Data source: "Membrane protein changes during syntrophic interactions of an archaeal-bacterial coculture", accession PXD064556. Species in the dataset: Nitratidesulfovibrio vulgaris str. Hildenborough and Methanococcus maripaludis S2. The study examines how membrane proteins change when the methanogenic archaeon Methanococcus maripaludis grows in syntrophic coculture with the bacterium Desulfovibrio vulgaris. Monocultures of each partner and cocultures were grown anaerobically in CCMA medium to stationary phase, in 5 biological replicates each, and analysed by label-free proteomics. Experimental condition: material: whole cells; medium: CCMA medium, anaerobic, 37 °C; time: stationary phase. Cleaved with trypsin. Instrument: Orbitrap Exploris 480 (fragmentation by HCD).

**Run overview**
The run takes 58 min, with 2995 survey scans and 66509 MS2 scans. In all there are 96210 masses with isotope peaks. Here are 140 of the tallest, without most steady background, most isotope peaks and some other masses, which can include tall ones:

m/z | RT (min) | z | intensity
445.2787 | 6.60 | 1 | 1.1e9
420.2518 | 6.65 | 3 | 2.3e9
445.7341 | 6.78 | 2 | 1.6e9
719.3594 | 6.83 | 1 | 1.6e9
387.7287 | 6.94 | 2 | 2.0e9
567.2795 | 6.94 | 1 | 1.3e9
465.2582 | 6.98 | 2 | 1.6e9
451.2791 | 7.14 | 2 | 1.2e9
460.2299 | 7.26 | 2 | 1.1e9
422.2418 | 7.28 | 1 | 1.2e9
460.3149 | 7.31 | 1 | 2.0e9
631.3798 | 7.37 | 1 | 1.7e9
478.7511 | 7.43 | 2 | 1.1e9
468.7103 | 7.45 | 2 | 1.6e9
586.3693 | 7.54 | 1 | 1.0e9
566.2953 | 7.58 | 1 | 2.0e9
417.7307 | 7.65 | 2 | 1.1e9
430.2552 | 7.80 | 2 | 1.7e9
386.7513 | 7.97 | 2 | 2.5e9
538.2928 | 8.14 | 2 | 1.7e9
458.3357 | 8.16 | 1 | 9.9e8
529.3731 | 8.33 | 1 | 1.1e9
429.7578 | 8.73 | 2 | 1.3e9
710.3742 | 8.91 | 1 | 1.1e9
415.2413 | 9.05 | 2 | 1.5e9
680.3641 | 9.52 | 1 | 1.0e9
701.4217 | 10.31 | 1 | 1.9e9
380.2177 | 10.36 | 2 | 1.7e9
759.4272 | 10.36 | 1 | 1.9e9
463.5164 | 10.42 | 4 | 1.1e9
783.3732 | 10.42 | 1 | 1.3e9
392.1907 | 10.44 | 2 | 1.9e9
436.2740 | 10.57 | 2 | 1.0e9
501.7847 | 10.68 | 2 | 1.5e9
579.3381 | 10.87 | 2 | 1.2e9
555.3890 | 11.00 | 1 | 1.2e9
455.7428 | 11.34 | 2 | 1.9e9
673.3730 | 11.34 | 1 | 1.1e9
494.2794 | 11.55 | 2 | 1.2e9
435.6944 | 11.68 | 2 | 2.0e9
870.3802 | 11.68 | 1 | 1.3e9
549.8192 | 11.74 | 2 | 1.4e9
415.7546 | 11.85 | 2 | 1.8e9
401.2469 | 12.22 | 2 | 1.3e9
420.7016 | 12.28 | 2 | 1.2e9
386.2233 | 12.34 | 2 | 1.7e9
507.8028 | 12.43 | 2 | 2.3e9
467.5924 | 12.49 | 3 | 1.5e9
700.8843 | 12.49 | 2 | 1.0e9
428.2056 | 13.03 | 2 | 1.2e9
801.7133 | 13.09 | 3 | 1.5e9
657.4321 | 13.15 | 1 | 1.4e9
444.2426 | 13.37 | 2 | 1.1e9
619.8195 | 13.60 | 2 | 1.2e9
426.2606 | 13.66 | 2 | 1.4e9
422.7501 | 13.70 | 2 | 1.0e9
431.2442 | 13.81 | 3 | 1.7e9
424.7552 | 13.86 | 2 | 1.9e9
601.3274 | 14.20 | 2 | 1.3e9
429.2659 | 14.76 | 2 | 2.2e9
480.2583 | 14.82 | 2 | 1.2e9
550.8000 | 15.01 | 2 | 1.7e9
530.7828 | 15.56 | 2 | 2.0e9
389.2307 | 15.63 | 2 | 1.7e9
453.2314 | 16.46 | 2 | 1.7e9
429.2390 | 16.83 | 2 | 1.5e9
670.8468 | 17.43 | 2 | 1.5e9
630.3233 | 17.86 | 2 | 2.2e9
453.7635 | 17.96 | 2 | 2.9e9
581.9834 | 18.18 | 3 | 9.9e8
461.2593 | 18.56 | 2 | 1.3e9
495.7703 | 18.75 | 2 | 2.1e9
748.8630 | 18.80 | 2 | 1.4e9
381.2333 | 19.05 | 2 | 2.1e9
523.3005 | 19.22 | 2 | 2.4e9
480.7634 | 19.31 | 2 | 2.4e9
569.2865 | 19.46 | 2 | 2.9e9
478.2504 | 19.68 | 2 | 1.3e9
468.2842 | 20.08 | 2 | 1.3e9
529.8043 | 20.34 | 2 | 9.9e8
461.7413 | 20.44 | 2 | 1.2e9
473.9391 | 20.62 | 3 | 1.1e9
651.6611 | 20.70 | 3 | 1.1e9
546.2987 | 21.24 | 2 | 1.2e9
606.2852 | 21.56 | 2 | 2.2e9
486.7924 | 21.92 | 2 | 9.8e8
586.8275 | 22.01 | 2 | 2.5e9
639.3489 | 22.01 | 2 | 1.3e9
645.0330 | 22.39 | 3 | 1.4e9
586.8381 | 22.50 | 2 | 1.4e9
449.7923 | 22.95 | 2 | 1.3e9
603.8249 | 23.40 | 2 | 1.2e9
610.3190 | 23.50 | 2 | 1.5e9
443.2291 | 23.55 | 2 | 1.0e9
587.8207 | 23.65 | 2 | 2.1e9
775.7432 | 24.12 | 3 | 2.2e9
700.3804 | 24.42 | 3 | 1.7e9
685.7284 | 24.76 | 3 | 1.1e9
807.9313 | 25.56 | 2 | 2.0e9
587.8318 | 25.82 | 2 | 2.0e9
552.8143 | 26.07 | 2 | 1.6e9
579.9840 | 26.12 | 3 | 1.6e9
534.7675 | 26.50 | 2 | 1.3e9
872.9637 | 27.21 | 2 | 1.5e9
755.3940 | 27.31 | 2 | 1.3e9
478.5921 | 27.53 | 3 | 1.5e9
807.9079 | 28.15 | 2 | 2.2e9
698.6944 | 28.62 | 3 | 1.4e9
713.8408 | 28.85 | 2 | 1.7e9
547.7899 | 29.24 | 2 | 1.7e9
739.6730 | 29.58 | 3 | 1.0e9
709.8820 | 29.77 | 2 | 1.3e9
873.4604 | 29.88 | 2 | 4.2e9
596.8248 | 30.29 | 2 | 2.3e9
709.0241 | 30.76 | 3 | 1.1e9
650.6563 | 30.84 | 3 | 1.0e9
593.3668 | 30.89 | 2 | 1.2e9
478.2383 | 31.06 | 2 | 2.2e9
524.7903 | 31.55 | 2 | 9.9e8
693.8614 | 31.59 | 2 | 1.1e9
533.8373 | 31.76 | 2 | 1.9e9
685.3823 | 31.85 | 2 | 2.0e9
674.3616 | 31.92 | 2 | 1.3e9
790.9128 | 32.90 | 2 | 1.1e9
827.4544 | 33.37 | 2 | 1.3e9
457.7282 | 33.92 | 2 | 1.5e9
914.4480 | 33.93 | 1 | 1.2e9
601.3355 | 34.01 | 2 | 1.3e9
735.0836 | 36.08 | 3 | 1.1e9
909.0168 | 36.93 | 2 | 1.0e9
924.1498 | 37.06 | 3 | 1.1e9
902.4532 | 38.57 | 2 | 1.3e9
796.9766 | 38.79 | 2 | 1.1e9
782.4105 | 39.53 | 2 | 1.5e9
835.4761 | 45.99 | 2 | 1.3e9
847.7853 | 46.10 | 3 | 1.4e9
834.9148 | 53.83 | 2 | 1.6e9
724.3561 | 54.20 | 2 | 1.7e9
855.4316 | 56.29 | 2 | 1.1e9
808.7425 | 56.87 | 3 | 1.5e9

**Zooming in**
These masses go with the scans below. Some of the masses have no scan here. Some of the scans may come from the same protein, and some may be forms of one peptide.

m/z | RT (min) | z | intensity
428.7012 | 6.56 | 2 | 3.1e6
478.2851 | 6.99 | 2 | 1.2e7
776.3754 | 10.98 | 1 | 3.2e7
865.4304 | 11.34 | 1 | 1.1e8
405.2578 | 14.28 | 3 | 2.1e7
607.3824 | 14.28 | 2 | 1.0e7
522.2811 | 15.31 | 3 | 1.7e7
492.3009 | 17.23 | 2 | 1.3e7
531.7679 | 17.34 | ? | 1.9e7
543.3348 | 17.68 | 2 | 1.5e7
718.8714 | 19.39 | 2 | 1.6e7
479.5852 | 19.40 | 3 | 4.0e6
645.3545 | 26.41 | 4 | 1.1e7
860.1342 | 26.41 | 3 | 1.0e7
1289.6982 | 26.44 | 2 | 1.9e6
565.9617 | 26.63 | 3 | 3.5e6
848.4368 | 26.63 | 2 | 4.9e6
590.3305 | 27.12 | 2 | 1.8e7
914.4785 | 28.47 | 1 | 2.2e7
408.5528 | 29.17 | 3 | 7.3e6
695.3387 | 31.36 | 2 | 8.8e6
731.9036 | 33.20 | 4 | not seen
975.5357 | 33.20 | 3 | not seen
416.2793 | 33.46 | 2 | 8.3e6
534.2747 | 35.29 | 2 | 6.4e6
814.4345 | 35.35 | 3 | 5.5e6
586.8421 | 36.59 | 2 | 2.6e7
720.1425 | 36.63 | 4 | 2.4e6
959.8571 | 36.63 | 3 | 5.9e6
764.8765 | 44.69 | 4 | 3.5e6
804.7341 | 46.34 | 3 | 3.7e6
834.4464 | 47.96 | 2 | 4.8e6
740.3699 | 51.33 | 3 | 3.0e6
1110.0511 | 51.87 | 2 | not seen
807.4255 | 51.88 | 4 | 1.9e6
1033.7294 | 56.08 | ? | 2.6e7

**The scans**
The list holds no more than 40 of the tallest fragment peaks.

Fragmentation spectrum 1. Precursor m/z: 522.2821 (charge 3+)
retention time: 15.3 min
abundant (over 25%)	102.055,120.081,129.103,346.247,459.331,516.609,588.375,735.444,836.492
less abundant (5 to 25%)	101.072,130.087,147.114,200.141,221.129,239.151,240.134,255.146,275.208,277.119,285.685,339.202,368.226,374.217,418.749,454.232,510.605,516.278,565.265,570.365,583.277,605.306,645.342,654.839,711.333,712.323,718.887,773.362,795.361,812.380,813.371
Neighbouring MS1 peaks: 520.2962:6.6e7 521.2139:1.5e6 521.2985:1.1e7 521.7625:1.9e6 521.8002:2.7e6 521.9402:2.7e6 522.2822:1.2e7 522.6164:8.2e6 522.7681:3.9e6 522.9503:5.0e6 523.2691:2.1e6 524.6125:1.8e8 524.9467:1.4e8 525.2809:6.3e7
Matches:
- QKVDEETFEIAKK 99%
Protein: Aspartate--tRNA(Asp/Asn) ligase (aspS, Q6LWU0, Methanococcus maripaludis)
Peaks accounted for:
mz,ion
120.081,imm F
129.103,y1-H2O
588.375,y5
735.444,y6
459.331,y4
516.609,parent-NH3^3
102.055,imm E
346.247,y3
836.492,y7
147.114,y1
516.278,parent-H2O^3
200.141,int. AK
240.134,b2-NH3
275.208,y2
812.380,b7-H2O
712.323,b6-NH3
813.371,b7-NH3
368.226,y6^2
570.365,y5-H2O
130.087,y1-NH3
654.839,y11^2
454.232,b4-NH3
711.333,b6-H2O
418.749,y7^2
583.277,b5-NH3
239.151,b2-H2O
101.072,a1
277.119,int. FE
718.887,y12^2
339.202,b3-NH3
285.685,y5-H2O^2
605.306,y10^2

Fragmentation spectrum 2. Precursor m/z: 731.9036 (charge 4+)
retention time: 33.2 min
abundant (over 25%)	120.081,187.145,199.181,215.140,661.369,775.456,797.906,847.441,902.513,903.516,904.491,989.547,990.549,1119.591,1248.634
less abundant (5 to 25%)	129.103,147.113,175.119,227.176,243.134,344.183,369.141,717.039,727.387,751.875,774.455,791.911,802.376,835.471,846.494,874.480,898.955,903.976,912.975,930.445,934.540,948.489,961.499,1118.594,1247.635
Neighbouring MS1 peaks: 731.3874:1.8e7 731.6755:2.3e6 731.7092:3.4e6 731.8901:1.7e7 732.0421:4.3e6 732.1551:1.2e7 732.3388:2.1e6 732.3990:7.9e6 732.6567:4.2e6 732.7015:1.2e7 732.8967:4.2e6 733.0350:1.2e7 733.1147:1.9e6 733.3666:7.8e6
Matches:
- IIEKNKNFIELELVNDDHSLSNLVK 60%
Protein: DNA-directed RNA polymerase subunit Rpo11 (rpo11, Q6M0K9, Methanococcus maripaludis), if the peptide is right
Peaks accounted for:
mz,ion
199.181,a2
120.081,imm F
912.975,y16^2
129.103,y1-H2O
727.387,y13^2
227.176,b2
791.911,y14^2
147.113,y1
903.976,y16-H2O^2
Another precursor seems to contribute: TIEESGALPFEIR (2+), giving y1 175.119, b2 215.140, b3 344.183, y5 661.369, y6 774.455, y8 902.513, y9 989.547, y10 1118.594, y11 1247.635

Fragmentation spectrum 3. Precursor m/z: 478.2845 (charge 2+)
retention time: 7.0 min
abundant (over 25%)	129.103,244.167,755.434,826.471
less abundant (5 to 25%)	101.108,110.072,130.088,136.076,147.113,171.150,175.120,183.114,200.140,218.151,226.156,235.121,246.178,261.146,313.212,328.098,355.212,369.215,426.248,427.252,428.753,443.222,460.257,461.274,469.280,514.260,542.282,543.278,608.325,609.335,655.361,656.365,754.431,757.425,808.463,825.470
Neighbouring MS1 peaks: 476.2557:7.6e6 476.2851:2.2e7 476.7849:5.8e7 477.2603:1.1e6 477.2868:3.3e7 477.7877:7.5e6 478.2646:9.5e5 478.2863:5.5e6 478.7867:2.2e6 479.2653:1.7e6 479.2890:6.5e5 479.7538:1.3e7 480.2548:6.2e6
Matches:
- VVANEKAPK 80%
Protein: Aspartate--tRNA(Asp/Asn) ligase (aspS, Q6LWU0, Methanococcus maripaludis), if the peptide is right
Peaks accounted for:
mz,ion
129.103,y1-H2O
244.167,y2
757.425,y7
147.113,y1
171.150,a2
469.280,parent-H2O^2
130.088,y1-NH3
101.108,imm K
443.222,int. ANEK
226.156,y2-H2O
428.753,y8^2

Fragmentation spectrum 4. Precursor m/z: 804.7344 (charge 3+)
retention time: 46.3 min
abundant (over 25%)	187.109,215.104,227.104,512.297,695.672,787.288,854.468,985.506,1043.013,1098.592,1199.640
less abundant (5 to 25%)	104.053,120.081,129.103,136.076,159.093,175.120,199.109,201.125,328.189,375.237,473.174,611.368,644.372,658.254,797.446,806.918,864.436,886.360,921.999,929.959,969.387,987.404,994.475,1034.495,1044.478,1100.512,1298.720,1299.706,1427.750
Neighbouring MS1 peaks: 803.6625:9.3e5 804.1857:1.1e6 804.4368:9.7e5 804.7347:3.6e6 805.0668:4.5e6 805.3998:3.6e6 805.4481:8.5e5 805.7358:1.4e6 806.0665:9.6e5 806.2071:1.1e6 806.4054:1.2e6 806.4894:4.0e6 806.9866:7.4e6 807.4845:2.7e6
Matches:
- DVIPEMDGQEVTLMGWVHSIR 99%
Protein: Aspartate--tRNA(Asp/Asn) ligase (aspS, Q6LWU0, Methanococcus maripaludis)
Peaks accounted for:
mz,ion
1043.013,y18^2
215.104,b2
854.468,y7
187.109,a2
985.506,y8
1199.640,y10
695.672,y18^3
512.297,y4
227.104,int. PE
1098.592,y9
473.174,int. PEMD
611.368,y5
375.237,y3
929.959,y16^2
175.120,y1
199.109,int. PE-CO
1298.720,y11
797.446,y6
658.254,int. PEMDGQ
328.189,b3
1034.495,y18-NH3^2
1427.750,y12
104.053,imm M
806.918,y14^2
159.093,imm W
994.475,y17^2
864.436,y15^2
201.125,int. VT

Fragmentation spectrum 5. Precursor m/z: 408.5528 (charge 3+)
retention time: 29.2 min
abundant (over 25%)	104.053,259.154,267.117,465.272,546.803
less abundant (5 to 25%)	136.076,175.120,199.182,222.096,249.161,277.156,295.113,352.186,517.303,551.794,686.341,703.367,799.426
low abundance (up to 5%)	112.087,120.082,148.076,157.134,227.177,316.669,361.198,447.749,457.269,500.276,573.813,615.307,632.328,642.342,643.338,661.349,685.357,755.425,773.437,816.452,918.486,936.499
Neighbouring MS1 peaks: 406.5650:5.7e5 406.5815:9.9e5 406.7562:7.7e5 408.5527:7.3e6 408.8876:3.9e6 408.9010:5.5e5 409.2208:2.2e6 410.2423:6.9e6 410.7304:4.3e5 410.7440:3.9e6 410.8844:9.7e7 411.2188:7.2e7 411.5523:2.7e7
Matches:
- MYLIADWRR 99%
Protein: Aspartate--tRNA(Asp/Asn) ligase (aspS, Q6LWU0, Methanococcus maripaludis)
Peaks accounted for:
mz,ion
465.272,y7^2
546.803,y8^2
259.154,y3^2
267.117,a2
104.053,imm M
136.076,imm Y
175.120,y1
686.341,y5-NH3
199.182,int. LI-CO
249.161,int. YL-CO
295.113,b2
799.426,y6-NH3
703.367,y5
277.156,int. YL
517.303,y3
352.186,y5^2
500.276,y3-NH3
615.307,y4-NH3
227.177,int. LI
816.452,y6
685.357,y5-H2O
632.328,y4
112.087,imm R-NH3
316.669,y4^2

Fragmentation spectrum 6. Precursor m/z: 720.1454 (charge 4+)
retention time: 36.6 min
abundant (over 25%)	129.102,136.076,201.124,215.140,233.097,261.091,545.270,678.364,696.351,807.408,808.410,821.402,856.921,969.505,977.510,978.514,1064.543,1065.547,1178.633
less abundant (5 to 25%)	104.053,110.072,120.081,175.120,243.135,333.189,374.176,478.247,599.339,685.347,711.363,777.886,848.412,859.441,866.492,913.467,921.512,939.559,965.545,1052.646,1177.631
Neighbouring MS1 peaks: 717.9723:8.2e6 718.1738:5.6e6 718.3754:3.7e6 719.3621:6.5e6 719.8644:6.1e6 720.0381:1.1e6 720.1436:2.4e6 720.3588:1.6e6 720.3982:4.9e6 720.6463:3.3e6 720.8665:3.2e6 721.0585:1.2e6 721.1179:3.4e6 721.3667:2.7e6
Matches:
- EILLAKDGVILASYGVEHPVLDPDTGR 90%
Protein: DNA-directed RNA polymerase subunit Rpo11 (rpo11, Q6M0K9, Methanococcus maripaludis)
Peaks accounted for:
mz,ion
545.270,y5
969.505,y9
136.076,imm Y
821.402,y15^2
856.921,y16^2
215.140,a2
696.351,y13^2
939.559,b9
913.467,y17^2
333.189,y3
243.135,b2
848.412,y16-NH3^2
110.072,imm H
777.886,y14^2
1052.646,b10
175.120,y1
Another precursor seems to contribute: MEISGLESIMATR (2+), giving b2 261.091, b3 374.176, y4 478.247, y6 678.364, y7 807.408, y9 977.510, y10 1064.543, y11 1177.631

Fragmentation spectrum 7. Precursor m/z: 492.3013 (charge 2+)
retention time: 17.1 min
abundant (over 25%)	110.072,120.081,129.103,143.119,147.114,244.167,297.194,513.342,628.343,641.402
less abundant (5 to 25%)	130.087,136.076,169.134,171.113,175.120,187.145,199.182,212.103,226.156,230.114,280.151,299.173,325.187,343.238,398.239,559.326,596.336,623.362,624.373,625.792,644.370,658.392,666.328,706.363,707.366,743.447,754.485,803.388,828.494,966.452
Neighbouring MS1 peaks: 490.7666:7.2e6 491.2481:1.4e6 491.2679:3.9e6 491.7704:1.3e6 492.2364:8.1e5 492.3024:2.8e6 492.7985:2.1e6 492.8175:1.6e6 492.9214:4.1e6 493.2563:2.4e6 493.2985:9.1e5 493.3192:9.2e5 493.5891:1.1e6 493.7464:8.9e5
Matches:
- AGTIQAVVPK 99%
Protein: Aspartate--tRNA(Asp/Asn) ligase (aspS, Q6LWU0, Methanococcus maripaludis)
Peaks accounted for:
mz,ion
129.103,y1-H2O
244.167,y2
641.402,y6
513.342,y5
147.114,y1
230.114,b3
343.238,y3
624.373,y6-NH3
754.485,y7
398.239,int. QAVV
299.173,int. QAV
212.103,b3-H2O
226.156,y2-H2O
325.187,b4-H2O
130.087,y1-NH3

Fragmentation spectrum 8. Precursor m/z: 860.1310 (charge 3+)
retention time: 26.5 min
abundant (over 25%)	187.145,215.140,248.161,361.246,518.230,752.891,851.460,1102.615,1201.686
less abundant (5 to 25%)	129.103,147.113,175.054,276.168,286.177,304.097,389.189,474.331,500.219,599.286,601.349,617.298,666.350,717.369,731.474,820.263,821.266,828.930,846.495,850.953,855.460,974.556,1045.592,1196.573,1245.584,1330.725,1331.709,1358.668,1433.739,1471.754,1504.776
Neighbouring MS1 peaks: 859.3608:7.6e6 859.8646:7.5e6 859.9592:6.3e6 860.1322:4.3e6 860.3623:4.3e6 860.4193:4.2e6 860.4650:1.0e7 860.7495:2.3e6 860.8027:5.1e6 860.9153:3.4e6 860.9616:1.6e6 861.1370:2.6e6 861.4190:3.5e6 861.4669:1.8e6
Matches:
- VLNKADAPLPLDPSEKVSAEIDTR 60%
Protein: Aspartate--tRNA(Asp/Asn) ligase (aspS, Q6LWU0, Methanococcus maripaludis), if the peptide is right
Peaks accounted for:
mz,ion
666.350,y12^2
276.168,y2
828.930,y15^2

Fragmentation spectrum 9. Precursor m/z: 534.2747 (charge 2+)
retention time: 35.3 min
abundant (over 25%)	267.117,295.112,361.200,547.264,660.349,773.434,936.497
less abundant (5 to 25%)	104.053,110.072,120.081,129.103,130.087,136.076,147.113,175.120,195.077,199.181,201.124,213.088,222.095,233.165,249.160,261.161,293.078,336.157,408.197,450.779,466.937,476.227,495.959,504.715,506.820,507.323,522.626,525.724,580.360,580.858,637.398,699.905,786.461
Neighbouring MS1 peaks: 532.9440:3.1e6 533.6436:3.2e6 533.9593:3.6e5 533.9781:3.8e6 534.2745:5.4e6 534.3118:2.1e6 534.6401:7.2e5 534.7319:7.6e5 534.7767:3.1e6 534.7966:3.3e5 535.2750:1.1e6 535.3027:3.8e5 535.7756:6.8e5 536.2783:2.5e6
Against scan 5, the neutral mass is about 156.10 Da lighter. The peaks in common include scan 5's b2 and y1. Moved by the same mass: scan 5's y3 to 361.200 (y2 here), y4 to 476.227 (y3 here), y5 to 547.264 (y4 here), y6 to 660.349 (y5 here).
Matches:
- MYLIADWR 99%
Protein: Aspartate--tRNA(Asp/Asn) ligase (aspS, Q6LWU0, Methanococcus maripaludis)
Peaks accounted for:
mz,ion
267.117,a2
361.200,y2
773.434,y6
660.349,y5
295.112,b2
547.264,y4
936.497,y7
104.053,imm M
408.197,b3
136.076,imm Y
175.120,y1
476.227,y3

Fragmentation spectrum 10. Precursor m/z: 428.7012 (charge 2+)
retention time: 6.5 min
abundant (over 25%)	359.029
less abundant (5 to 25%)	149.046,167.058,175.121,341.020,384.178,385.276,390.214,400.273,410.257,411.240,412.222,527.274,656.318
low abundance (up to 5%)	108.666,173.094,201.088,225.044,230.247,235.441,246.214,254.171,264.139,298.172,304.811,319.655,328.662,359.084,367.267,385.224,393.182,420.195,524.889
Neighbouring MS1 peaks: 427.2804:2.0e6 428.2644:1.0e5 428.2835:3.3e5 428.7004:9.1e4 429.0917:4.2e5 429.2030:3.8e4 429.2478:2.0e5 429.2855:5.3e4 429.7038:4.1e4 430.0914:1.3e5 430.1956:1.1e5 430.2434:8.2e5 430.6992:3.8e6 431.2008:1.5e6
Matches:
- AEEHNTR 99%
Protein: Aspartate--tRNA(Asp/Asn) ligase (aspS, Q6LWU0, Methanococcus maripaludis)
Peaks accounted for:
mz,ion
656.318,y5
175.121,y1
527.274,y4
390.214,y3
384.178,y6-H2O^2
201.088,b2
420.195,parent-NH3^2
173.094,a2
393.182,y6^2
328.662,y5^2
319.655,y5-H2O^2
264.139,y4^2

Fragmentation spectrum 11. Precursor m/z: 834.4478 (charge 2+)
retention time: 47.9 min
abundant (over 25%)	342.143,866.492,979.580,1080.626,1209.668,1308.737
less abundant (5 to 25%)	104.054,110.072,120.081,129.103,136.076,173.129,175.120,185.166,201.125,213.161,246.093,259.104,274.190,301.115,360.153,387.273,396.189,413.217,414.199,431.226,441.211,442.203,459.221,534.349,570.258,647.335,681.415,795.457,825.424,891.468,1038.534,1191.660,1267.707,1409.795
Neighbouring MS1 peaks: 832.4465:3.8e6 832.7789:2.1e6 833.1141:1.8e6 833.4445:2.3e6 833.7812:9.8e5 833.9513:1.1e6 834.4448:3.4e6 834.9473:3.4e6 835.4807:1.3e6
Matches:
- SGNTVETLANFFIVR 99%
Protein: Probable glucose-6-phosphate isomerase (pgi, Q6LXQ4, Methanococcus maripaludis)
Peaks accounted for:
mz,ion
1209.668,y10
866.492,y7
1080.626,y9
979.580,y8
342.143,b4-H2O
1308.737,y11
360.153,b4
441.211,b5-H2O
795.457,y6
175.120,y1
120.081,imm F
259.104,b3
185.166,int. IV-CO
1191.660,y10-H2O
213.161,int. IV
387.273,y3
274.190,y2
534.349,y4
681.415,y5
431.226,a5
459.221,b5
201.125,int. TV
1409.795,y12
173.129,int. TV-CO
570.258,b6-H2O

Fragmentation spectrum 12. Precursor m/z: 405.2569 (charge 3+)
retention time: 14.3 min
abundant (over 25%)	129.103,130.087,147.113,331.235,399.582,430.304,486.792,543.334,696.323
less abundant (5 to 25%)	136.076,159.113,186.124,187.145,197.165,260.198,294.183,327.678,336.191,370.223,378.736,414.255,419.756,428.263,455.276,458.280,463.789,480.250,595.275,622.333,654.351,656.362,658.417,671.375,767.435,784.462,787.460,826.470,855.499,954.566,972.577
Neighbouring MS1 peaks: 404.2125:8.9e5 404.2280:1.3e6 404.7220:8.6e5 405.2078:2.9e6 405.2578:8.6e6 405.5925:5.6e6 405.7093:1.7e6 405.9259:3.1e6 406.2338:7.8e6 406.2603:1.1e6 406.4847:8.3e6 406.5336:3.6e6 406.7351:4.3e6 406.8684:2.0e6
Matches:
- KLGKEDIVAIK 99%
Protein: Aspartate--tRNA(Asp/Asn) ligase (aspS, Q6LWU0, Methanococcus maripaludis)
Peaks accounted for:
mz,ion
129.103,y1-H2O
147.113,y1
130.087,y1-NH3
399.582,parent-NH3^3
430.304,y4
486.792,y9^2
331.235,y3
543.334,y10^2
787.460,y7
260.198,y2
658.417,y6
327.678,b6-NH3^2
186.124,int. GK
954.566,b9
336.191,b6^2
458.280,y8^2
671.375,b6
654.351,b6-NH3
784.462,b7
972.577,y9
767.435,b7-NH3

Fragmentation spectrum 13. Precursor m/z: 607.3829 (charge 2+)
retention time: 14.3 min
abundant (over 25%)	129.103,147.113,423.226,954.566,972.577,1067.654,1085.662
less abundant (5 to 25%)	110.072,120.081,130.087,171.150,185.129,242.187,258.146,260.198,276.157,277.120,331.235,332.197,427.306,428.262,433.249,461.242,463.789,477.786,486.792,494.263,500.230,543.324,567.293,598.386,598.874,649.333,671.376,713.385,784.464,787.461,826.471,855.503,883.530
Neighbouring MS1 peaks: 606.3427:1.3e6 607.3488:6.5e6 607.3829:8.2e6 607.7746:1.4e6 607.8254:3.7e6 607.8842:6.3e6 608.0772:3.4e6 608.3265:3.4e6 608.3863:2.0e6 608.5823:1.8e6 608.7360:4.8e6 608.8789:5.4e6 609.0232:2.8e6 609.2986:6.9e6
Same neutral mass as scan 12, at another charge and at about the same time. Recurring here: that scan's b7, b9, y1, y2, y3, y7, y9 and y9^2.
Matches:
- KLGKEDIVAIK 99%
Protein: Aspartate--tRNA(Asp/Asn) ligase (aspS, Q6LWU0, Methanococcus maripaludis)
Peaks accounted for:
mz,ion
129.103,y1-H2O
972.577,y9
954.566,b9
147.113,y1
1085.662,y10
1067.654,b10
598.874,parent-NH3^2
260.198,y2
130.087,y1-NH3
787.461,y7
331.235,y3
883.530,b8
477.786,b9^2
258.146,int. KE
242.187,b2
486.792,y9^2
784.464,b7
671.376,b6
185.129,int. AI
427.306,b4

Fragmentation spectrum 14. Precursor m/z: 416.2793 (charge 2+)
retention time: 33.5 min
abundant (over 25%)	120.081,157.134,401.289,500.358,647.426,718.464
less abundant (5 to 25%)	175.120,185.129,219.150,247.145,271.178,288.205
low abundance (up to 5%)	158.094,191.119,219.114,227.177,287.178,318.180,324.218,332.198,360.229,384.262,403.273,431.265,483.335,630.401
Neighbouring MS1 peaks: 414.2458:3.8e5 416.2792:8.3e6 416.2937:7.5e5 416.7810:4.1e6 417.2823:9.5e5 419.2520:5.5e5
Matches:
- LAFVILR 99%
Protein: Aspartate--tRNA(Asp/Asn) ligase (aspS, Q6LWU0, Methanococcus maripaludis)
Peaks accounted for:
mz,ion
647.426,y5
718.464,y6
500.358,y4
401.289,y3
157.134,a2
120.081,imm F
185.129,b2
219.150,int. FV-CO
175.120,y1
247.145,int. FV
288.205,y2
271.178,y2-NH3
332.198,b3
384.262,y3-NH3
191.119,int. AF-CO
360.229,int. FVI
324.218,y5^2
318.180,int. AFV
219.114,int. AF
630.401,y5-NH3
227.177,int. IL
431.265,b4
158.094,y1-NH3
483.335,y4-NH3
403.273,a4

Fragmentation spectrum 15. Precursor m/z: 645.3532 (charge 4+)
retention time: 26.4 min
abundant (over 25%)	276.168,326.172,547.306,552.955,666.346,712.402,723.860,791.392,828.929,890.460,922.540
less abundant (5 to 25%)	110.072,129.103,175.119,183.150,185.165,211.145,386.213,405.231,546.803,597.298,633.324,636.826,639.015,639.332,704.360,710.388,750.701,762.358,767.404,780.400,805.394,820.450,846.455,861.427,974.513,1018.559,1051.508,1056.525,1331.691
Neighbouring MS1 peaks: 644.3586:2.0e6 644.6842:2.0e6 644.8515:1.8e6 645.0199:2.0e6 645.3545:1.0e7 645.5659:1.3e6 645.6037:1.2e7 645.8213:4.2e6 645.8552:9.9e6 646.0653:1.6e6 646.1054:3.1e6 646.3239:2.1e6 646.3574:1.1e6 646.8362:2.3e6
Matches:
- VLNKADAPLPLDPSEKVSAEIDTR 99%
Protein: Aspartate--tRNA(Asp/Asn) ligase (aspS, Q6LWU0, Methanococcus maripaludis)
Peaks accounted for:
mz,ion
828.929,y15^2
666.346,y12^2
712.402,b7
276.168,y2
326.172,int. PLD
791.392,y7
922.540,b9
723.860,y13^2
890.460,y8
552.955,y15^3
183.150,int. PL-CO
405.231,b8^2
780.400,y14^2
185.165,a2
211.145,int. PL
175.119,y1
1331.691,y12
1018.559,y9
704.360,y6
633.324,y5

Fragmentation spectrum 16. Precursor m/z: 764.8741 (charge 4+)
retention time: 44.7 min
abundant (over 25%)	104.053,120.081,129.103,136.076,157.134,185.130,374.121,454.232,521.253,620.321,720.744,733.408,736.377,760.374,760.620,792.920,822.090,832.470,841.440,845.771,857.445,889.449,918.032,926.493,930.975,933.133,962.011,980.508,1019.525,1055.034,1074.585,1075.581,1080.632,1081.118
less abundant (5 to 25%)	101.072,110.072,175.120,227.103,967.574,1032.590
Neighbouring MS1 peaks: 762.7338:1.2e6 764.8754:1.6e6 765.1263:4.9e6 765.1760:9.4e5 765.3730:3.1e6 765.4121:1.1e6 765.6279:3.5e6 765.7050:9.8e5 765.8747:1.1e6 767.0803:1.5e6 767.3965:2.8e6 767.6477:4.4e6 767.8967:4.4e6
Matches:
- QMMMAGGFDKVFEIAQIFRAEEHNTR 90%
Protein: Aspartate--tRNA(Asp/Asn) ligase (aspS, Q6LWU0, Methanococcus maripaludis)
Peaks accounted for:
mz,ion
930.975,y15^2
760.620,parent-NH3^4
845.771,y22^3
933.133,y24^3
760.374,parent-H2O^4
120.081,imm F
822.090,y21^3
980.508,y16^2
889.449,y23^3
736.377,y12^2
857.445,y14^2
157.134,int. IA-CO
374.121,b3-NH3
185.130,int. IA
104.053,imm M
792.920,y13^2
110.072,imm H
101.072,a1
175.120,y1

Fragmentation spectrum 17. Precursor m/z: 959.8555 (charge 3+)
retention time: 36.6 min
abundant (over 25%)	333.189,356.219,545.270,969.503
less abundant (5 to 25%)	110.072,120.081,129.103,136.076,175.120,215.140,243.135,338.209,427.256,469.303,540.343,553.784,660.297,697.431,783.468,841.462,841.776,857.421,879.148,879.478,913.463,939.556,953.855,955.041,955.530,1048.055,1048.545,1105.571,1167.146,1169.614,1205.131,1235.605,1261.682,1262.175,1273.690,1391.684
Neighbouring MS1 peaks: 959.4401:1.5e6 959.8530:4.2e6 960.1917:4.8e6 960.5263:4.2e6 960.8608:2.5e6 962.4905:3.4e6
The same neutral mass as scan 6, in a different charge state and at about the same time. The peaks in common include scan 6's b2, b9, y1, y3, y5, y9 and y17^2.
Matches:
- EILLAKDGVILASYGVEHPVLDPDTGR 99%
Protein: DNA-directed RNA polymerase subunit Rpo11 (rpo11, Q6M0K9, Methanococcus maripaludis)
Peaks accounted for:
mz,ion
545.270,y5
969.503,y9
356.219,b3
333.189,y3
243.135,b2
1105.571,y21^2
1167.146,b22^2
110.072,imm H
1205.131,y23^2
1169.614,y22^2
215.140,a2
879.478,y25^3 13C
469.303,b4
1262.175,y24^2 13C
953.855,parent-H2O^3
1048.055,y20^2
553.784,y10^2
913.463,y17^2
136.076,imm Y
338.209,b3-H2O
879.148,y25^3
783.468,b7
939.556,b9
1235.605,y11
175.120,y1
540.343,b5
660.297,y6
1261.682,y24^2
1391.684,y13

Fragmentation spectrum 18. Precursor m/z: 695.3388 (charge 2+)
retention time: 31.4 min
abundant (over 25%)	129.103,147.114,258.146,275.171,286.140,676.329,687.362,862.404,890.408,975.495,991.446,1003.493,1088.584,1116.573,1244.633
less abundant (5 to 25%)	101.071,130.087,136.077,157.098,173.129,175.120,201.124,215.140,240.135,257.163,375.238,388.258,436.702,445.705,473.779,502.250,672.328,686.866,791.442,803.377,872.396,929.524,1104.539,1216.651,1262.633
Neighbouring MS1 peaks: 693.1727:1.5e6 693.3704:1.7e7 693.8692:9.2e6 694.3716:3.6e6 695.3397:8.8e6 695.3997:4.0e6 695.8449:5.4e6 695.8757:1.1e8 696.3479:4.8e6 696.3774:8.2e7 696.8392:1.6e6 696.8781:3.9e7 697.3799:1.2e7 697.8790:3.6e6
Matches:
- GVEIEWGEDLSR 99%
Protein: Aspartate--tRNA(Asp/Asn) ligase (aspS, Q6LWU0, Methanococcus maripaludis)
Peaks accounted for:
mz,ion
258.146,a3
129.103,a2
862.404,y7
991.446,y8
676.329,y6
286.140,b3
157.098,b2
175.120,y1
1104.539,y9
375.238,y3

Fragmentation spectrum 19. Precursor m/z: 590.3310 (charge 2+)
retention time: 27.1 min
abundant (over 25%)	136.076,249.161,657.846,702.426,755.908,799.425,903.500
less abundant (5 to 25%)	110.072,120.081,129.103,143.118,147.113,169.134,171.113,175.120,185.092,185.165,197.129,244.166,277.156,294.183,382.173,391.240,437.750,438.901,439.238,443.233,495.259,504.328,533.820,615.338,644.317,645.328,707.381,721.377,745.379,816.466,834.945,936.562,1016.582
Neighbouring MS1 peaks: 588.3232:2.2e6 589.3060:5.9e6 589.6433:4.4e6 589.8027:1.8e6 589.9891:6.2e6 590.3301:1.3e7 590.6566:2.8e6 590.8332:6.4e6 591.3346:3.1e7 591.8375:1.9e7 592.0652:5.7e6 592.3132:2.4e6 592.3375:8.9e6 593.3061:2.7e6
Matches:
- YISNPTIMLK 99%
Protein: DNA-directed RNA polymerase subunit Rpo11 (rpo11, Q6M0K9, Methanococcus maripaludis)
Peaks accounted for:
mz,ion
249.161,a2
903.500,y8
136.076,imm Y
702.426,y6
277.156,b2
391.240,y3
129.103,y1-H2O
816.466,y7
147.113,y1
1016.582,y9
443.233,int. PTIM
504.328,y4
294.183,y5-H2O^2

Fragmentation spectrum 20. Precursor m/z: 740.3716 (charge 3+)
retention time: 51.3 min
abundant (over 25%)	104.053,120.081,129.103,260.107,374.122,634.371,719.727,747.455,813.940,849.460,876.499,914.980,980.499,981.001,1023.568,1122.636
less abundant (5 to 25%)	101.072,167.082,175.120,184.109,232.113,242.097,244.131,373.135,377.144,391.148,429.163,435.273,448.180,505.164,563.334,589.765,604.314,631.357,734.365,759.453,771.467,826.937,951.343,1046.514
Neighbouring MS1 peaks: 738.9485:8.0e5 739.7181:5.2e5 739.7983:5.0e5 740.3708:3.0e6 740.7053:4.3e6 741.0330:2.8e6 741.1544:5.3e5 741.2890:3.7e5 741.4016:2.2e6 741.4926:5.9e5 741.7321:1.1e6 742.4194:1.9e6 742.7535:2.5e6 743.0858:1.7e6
Matches:
- QMMMAGGFDKVFEIAQIFR 99%
Protein: Aspartate--tRNA(Asp/Asn) ligase (aspS, Q6LWU0, Methanococcus maripaludis)
Peaks accounted for:
mz,ion
1023.568,y8
849.460,y15^2
634.371,y5
374.122,b3-NH3
981.001,y17^2 13C
876.499,y7
1122.636,y9
747.455,y6
813.940,y14^2
980.499,y17^2
120.081,imm F
914.980,y16^2
104.053,imm M
260.107,b2
232.113,a2
563.334,y4
734.365,parent-H2O^3
391.148,b3
175.120,y1
242.097,b2-H2O
505.164,b4-NH3
244.131,int. DK
101.072,a1
435.273,y3
373.135,b3-H2O
589.765,b11-H2O^2

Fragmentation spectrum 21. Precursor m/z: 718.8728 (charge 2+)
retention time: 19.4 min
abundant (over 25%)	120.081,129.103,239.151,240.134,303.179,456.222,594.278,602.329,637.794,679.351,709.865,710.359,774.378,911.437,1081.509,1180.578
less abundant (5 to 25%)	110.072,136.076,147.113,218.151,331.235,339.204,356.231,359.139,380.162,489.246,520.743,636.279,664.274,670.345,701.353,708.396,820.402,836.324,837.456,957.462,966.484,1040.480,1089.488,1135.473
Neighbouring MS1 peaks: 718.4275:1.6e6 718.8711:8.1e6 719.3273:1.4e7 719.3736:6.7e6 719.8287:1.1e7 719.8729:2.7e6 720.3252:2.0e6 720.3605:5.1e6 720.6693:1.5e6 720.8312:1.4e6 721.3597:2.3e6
Compared with scan 1, the neutral mass is about 128.09 Da lighter. Recurring here: scan 1's y1. Moved by the same mass: scan 1's y3 to 218.151 (y2 here), y4 to 331.235 (y3 here), y7 to 708.396 (y6 here).
Matches:
- QKVDEETFEIAK 99%
Protein: Aspartate--tRNA(Asp/Asn) ligase (aspS, Q6LWU0, Methanococcus maripaludis)
Peaks accounted for:
mz,ion
710.359,parent-NH3^2
709.865,parent-H2O^2
129.103,y1-H2O
1180.578,y10
1081.509,y9
240.134,b2-NH3
239.151,b2-H2O
120.081,imm F
218.151,y2
147.113,y1
966.484,y8
339.204,b3-NH3
331.235,y3
1089.488,b9-NH3
356.231,b3
708.396,y6
Another precursor seems to contribute: YSFEHGDIADAGR (2+), giving y3 303.179, y5 489.246, y6 602.329, b5 664.274, y8 774.378, b7 836.324, y9 911.437, y10 1040.480, b10 1135.473

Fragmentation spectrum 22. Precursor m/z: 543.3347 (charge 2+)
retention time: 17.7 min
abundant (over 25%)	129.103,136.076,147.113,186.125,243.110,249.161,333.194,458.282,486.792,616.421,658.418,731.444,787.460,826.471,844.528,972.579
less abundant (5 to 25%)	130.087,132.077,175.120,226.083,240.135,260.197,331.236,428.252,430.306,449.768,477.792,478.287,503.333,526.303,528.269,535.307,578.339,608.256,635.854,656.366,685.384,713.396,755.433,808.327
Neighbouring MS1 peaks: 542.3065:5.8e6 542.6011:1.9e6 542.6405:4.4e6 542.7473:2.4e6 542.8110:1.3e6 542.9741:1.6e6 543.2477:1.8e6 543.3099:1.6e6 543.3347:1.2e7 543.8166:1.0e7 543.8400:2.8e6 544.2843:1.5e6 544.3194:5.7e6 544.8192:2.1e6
Against scan 12, this peptide measures about 128.09 Da lighter. Shared peaks include that scan's y2, y3, y4, y6, y7, y8^2, y9 and y9^2. Shifted by that mass: that scan's b7 to 656.366 (b6 here), b9 to 826.471 (b8 here).
Matches:
- LGKEDIVAIK 99%
Protein: Aspartate--tRNA(Asp/Asn) ligase (aspS, Q6LWU0, Methanococcus maripaludis)
Peaks accounted for:
mz,ion
129.103,y1-H2O
486.792,y9^2
787.460,y7
147.113,y1
458.282,y8^2
826.471,b8
972.579,y9
658.418,y6
331.236,y3
130.087,y1-NH3
656.366,b6
260.197,y2
477.792,y9-H2O^2
755.433,b7
449.768,y8-NH3^2
428.252,b4
430.306,y4
Another precursor seems to contribute: NQIDLSLKR (2+), giving y1 175.120, b2 243.110, y4 503.333, y5 616.421, y6 731.444, y7 844.528

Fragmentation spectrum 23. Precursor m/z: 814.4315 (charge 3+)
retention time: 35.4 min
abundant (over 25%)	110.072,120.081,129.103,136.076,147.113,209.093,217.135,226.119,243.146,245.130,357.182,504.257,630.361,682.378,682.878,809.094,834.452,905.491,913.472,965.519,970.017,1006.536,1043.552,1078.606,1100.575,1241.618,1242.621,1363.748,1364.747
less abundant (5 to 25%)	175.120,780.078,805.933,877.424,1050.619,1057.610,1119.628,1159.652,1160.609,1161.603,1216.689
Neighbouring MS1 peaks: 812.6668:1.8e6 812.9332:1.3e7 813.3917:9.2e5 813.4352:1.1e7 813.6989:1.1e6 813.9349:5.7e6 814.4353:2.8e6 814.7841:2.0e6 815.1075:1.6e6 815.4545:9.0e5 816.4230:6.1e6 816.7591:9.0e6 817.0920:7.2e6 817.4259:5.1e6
Matches:
- NKNFIELELVNDDHSLSNLVK 90%
Protein: DNA-directed RNA polymerase subunit Rpo11 (rpo11, Q6M0K9, Methanococcus maripaludis)
Peaks accounted for:
mz,ion
129.103,y1-H2O
147.113,y1
243.146,b2
226.119,b2-NH3
120.081,imm F
1242.621,y11 13C
1241.618,y11
110.072,imm H
504.257,b4
Another precursor seems to contribute: EAQAAGRPALIPFLTAGFPTKER (3+), giving y1 175.120, y5 630.361, y7 834.452, y8 905.491, b10 965.519, y9 1006.536, b11 1078.606, y12 1363.748

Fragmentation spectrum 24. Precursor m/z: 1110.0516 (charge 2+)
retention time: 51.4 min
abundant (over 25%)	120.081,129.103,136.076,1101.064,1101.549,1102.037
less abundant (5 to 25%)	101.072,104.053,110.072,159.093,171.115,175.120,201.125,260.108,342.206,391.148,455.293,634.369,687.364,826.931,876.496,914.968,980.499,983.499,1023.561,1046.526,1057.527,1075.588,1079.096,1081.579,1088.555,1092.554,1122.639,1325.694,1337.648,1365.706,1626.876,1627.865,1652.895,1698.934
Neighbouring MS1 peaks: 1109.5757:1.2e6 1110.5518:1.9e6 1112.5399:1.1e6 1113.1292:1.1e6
The same neutral mass as scan 20, in a different charge state and at about the same time. Recurring here: that scan's b3, y1, y5, y7, y8, y9, y16^2 and y17^2.
Matches:
- QMMMAGGFDKVFEIAQIFR 90%
Protein: Aspartate--tRNA(Asp/Asn) ligase (aspS, Q6LWU0, Methanococcus maripaludis)
Peaks accounted for:
mz,ion
1101.549,parent-NH3^2
120.081,imm F
175.120,y1
1023.561,y8
1122.639,y9
391.148,b3
980.499,y17^2
1626.876,y14
260.108,b2
101.072,a1
634.369,y5
104.053,imm M
876.496,y7
914.968,y16^2

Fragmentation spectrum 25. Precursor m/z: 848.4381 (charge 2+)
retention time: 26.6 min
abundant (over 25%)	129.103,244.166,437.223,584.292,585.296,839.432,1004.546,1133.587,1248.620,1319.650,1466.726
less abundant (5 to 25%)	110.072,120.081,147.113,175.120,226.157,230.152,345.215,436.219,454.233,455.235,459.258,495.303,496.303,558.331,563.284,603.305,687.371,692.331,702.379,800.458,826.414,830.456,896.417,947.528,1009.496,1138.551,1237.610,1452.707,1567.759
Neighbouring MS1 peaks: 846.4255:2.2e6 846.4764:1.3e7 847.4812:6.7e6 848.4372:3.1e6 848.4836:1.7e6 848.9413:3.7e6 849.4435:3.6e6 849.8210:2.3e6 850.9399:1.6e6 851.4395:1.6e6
Matches:
- KTFADEGFIEVNTPK 99%
Protein: Aspartate--tRNA(Asp/Asn) ligase (aspS, Q6LWU0, Methanococcus maripaludis)
Peaks accounted for:
mz,ion
129.103,y1-H2O
244.166,y2
839.432,parent-H2O^2
1004.546,y9
1248.620,y11
1466.726,y13
1133.587,y10
1319.650,y12
1567.759,y14
687.371,y6
563.284,b5
800.458,y7
1138.551,b10
1452.707,b13
459.258,y4
147.113,y1
1009.496,b9
558.331,y5
345.215,y3
896.417,b8
1237.610,b11
120.081,imm F
230.152,b2
226.157,y2-H2O
692.331,b6
947.528,y8

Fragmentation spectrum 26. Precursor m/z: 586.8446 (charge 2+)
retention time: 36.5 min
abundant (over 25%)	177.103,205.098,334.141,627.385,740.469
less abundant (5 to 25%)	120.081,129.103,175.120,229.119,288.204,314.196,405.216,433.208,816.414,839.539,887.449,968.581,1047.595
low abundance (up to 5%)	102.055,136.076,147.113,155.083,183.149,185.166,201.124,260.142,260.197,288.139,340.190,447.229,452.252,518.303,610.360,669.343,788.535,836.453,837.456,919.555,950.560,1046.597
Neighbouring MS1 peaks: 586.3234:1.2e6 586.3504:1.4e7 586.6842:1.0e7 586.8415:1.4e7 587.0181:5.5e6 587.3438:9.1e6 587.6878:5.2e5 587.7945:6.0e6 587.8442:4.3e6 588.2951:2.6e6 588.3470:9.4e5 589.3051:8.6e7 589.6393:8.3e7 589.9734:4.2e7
Matches:
- GFEVIPIEIR 99%
Protein: Aspartate--tRNA(Asp/Asn) ligase (aspS, Q6LWU0, Methanococcus maripaludis)
Peaks accounted for:
mz,ion
627.385,y5
334.141,b3
740.469,y6
177.103,a2
205.098,b2
839.539,y7
433.208,b4
968.581,y8
120.081,imm F
288.204,y2
314.196,y5^2
229.119,int. EV
405.216,a4
175.120,y1
102.055,imm E
340.190,int. PIE
610.360,y5-NH3
201.124,int. EV-CO

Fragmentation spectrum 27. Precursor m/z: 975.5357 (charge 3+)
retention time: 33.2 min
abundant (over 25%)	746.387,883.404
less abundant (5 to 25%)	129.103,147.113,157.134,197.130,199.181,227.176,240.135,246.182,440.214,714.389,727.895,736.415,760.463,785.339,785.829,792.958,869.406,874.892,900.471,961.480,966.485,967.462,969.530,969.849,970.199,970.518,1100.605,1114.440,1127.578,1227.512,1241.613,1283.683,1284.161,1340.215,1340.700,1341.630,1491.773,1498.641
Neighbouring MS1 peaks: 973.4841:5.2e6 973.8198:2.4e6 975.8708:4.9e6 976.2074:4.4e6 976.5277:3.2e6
Matches:
- IIEKNKNFIELELVNDDHSLSNLVK 90%
Protein: DNA-directed RNA polymerase subunit Rpo11 (rpo11, Q6M0K9, Methanococcus maripaludis)
Peaks accounted for:
mz,ion
1340.700,y12
1241.613,y11
129.103,y1-H2O
199.181,a2
969.849,parent-NH3^3
736.415,b12^2
147.113,y1
227.176,b2
969.530,y17^2
1283.683,b22^2
792.958,b13^2
760.463,y7
1340.215,b23^2
1127.578,y10
727.895,b12-NH3^2
246.182,y2

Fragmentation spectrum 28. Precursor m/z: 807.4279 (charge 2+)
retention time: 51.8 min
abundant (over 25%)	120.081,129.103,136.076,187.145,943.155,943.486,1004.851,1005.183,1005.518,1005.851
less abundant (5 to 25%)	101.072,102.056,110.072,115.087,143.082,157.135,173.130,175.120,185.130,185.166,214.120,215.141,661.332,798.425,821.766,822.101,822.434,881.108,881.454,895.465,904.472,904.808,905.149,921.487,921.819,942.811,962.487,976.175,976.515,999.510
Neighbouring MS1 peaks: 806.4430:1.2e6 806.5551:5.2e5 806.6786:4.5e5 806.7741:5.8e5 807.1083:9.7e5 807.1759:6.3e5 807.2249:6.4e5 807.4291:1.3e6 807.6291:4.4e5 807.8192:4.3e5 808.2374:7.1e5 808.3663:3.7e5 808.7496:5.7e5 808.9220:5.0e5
Matches: unidentified

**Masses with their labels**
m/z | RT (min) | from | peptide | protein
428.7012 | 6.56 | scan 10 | AEEHNTR | aspS
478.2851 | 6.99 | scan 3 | VVANEKAPK (uncertain) | aspS, if the peptide is right
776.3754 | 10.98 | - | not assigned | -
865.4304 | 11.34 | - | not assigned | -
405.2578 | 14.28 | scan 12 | KLGKEDIVAIK | aspS
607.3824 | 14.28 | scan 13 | KLGKEDIVAIK | aspS
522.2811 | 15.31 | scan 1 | QKVDEETFEIAKK | aspS
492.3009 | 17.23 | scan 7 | AGTIQAVVPK | aspS
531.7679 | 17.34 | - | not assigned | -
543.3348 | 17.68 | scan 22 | LGKEDIVAIK | aspS
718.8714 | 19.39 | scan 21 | QKVDEETFEIAK | aspS
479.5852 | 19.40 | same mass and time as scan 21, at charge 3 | QKVDEETFEIAK | aspS
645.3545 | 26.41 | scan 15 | VLNKADAPLPLDPSEKVSAEIDTR | aspS
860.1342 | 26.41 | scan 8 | VLNKADAPLPLDPSEKVSAEIDTR (uncertain) | aspS, if the peptide is right
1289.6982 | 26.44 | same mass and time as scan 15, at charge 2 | VLNKADAPLPLDPSEKVSAEIDTR | aspS
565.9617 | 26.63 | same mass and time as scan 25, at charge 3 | KTFADEGFIEVNTPK | aspS
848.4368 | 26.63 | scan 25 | KTFADEGFIEVNTPK | aspS
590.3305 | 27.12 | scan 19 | YISNPTIMLK | rpo11
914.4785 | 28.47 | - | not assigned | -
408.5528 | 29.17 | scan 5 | MYLIADWRR | aspS
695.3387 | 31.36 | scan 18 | GVEIEWGEDLSR | aspS
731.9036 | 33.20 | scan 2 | IIEKNKNFIELELVNDDHSLSNLVK (uncertain) | rpo11, if the peptide is right
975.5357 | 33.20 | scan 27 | IIEKNKNFIELELVNDDHSLSNLVK | rpo11
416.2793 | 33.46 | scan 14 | LAFVILR | aspS
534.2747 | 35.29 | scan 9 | MYLIADWR | aspS
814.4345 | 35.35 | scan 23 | NKNFIELELVNDDHSLSNLVK | rpo11
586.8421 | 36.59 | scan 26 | GFEVIPIEIR | aspS
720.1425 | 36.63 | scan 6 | EILLAKDGVILASYGVEHPVLDPDTGR | rpo11
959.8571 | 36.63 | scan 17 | EILLAKDGVILASYGVEHPVLDPDTGR | rpo11
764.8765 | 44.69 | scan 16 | QMMMAGGFDKVFEIAQIFRAEEHNTR | aspS
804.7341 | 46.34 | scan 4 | DVIPEMDGQEVTLMGWVHSIR | aspS
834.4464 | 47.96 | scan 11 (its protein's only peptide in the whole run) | SGNTVETLANFFIVR | pgi (rests on one peptide)
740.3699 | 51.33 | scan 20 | QMMMAGGFDKVFEIAQIFR | aspS
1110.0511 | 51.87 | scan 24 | QMMMAGGFDKVFEIAQIFR | aspS
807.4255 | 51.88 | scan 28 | not assigned | -
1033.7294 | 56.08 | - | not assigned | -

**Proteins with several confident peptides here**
- Scans 1, 4, 5, 7, 9, 10, 12, 13, 14, 15, 16, 18, 20, 21, 22, 24, 25 and 26: 16 peptides of Aspartate--tRNA(Asp/Asn) ligase (aspS, Q6LWU0, Methanococcus maripaludis). These scans cover residues 1-9, 15-35, 40-46, 49-81, 93-126, 155-169, 202-227 and 301-312 of its 438 residues. Scans 3 and 8 may belong here too.
- Scans 6, 17, 19, 23 and 27: 4 peptides of DNA-directed RNA polymerase subunit Rpo11 (rpo11, Q6M0K9, Methanococcus maripaludis). These scans cover residues 6-67 of its 96 residues. Scan 2 may belong here too.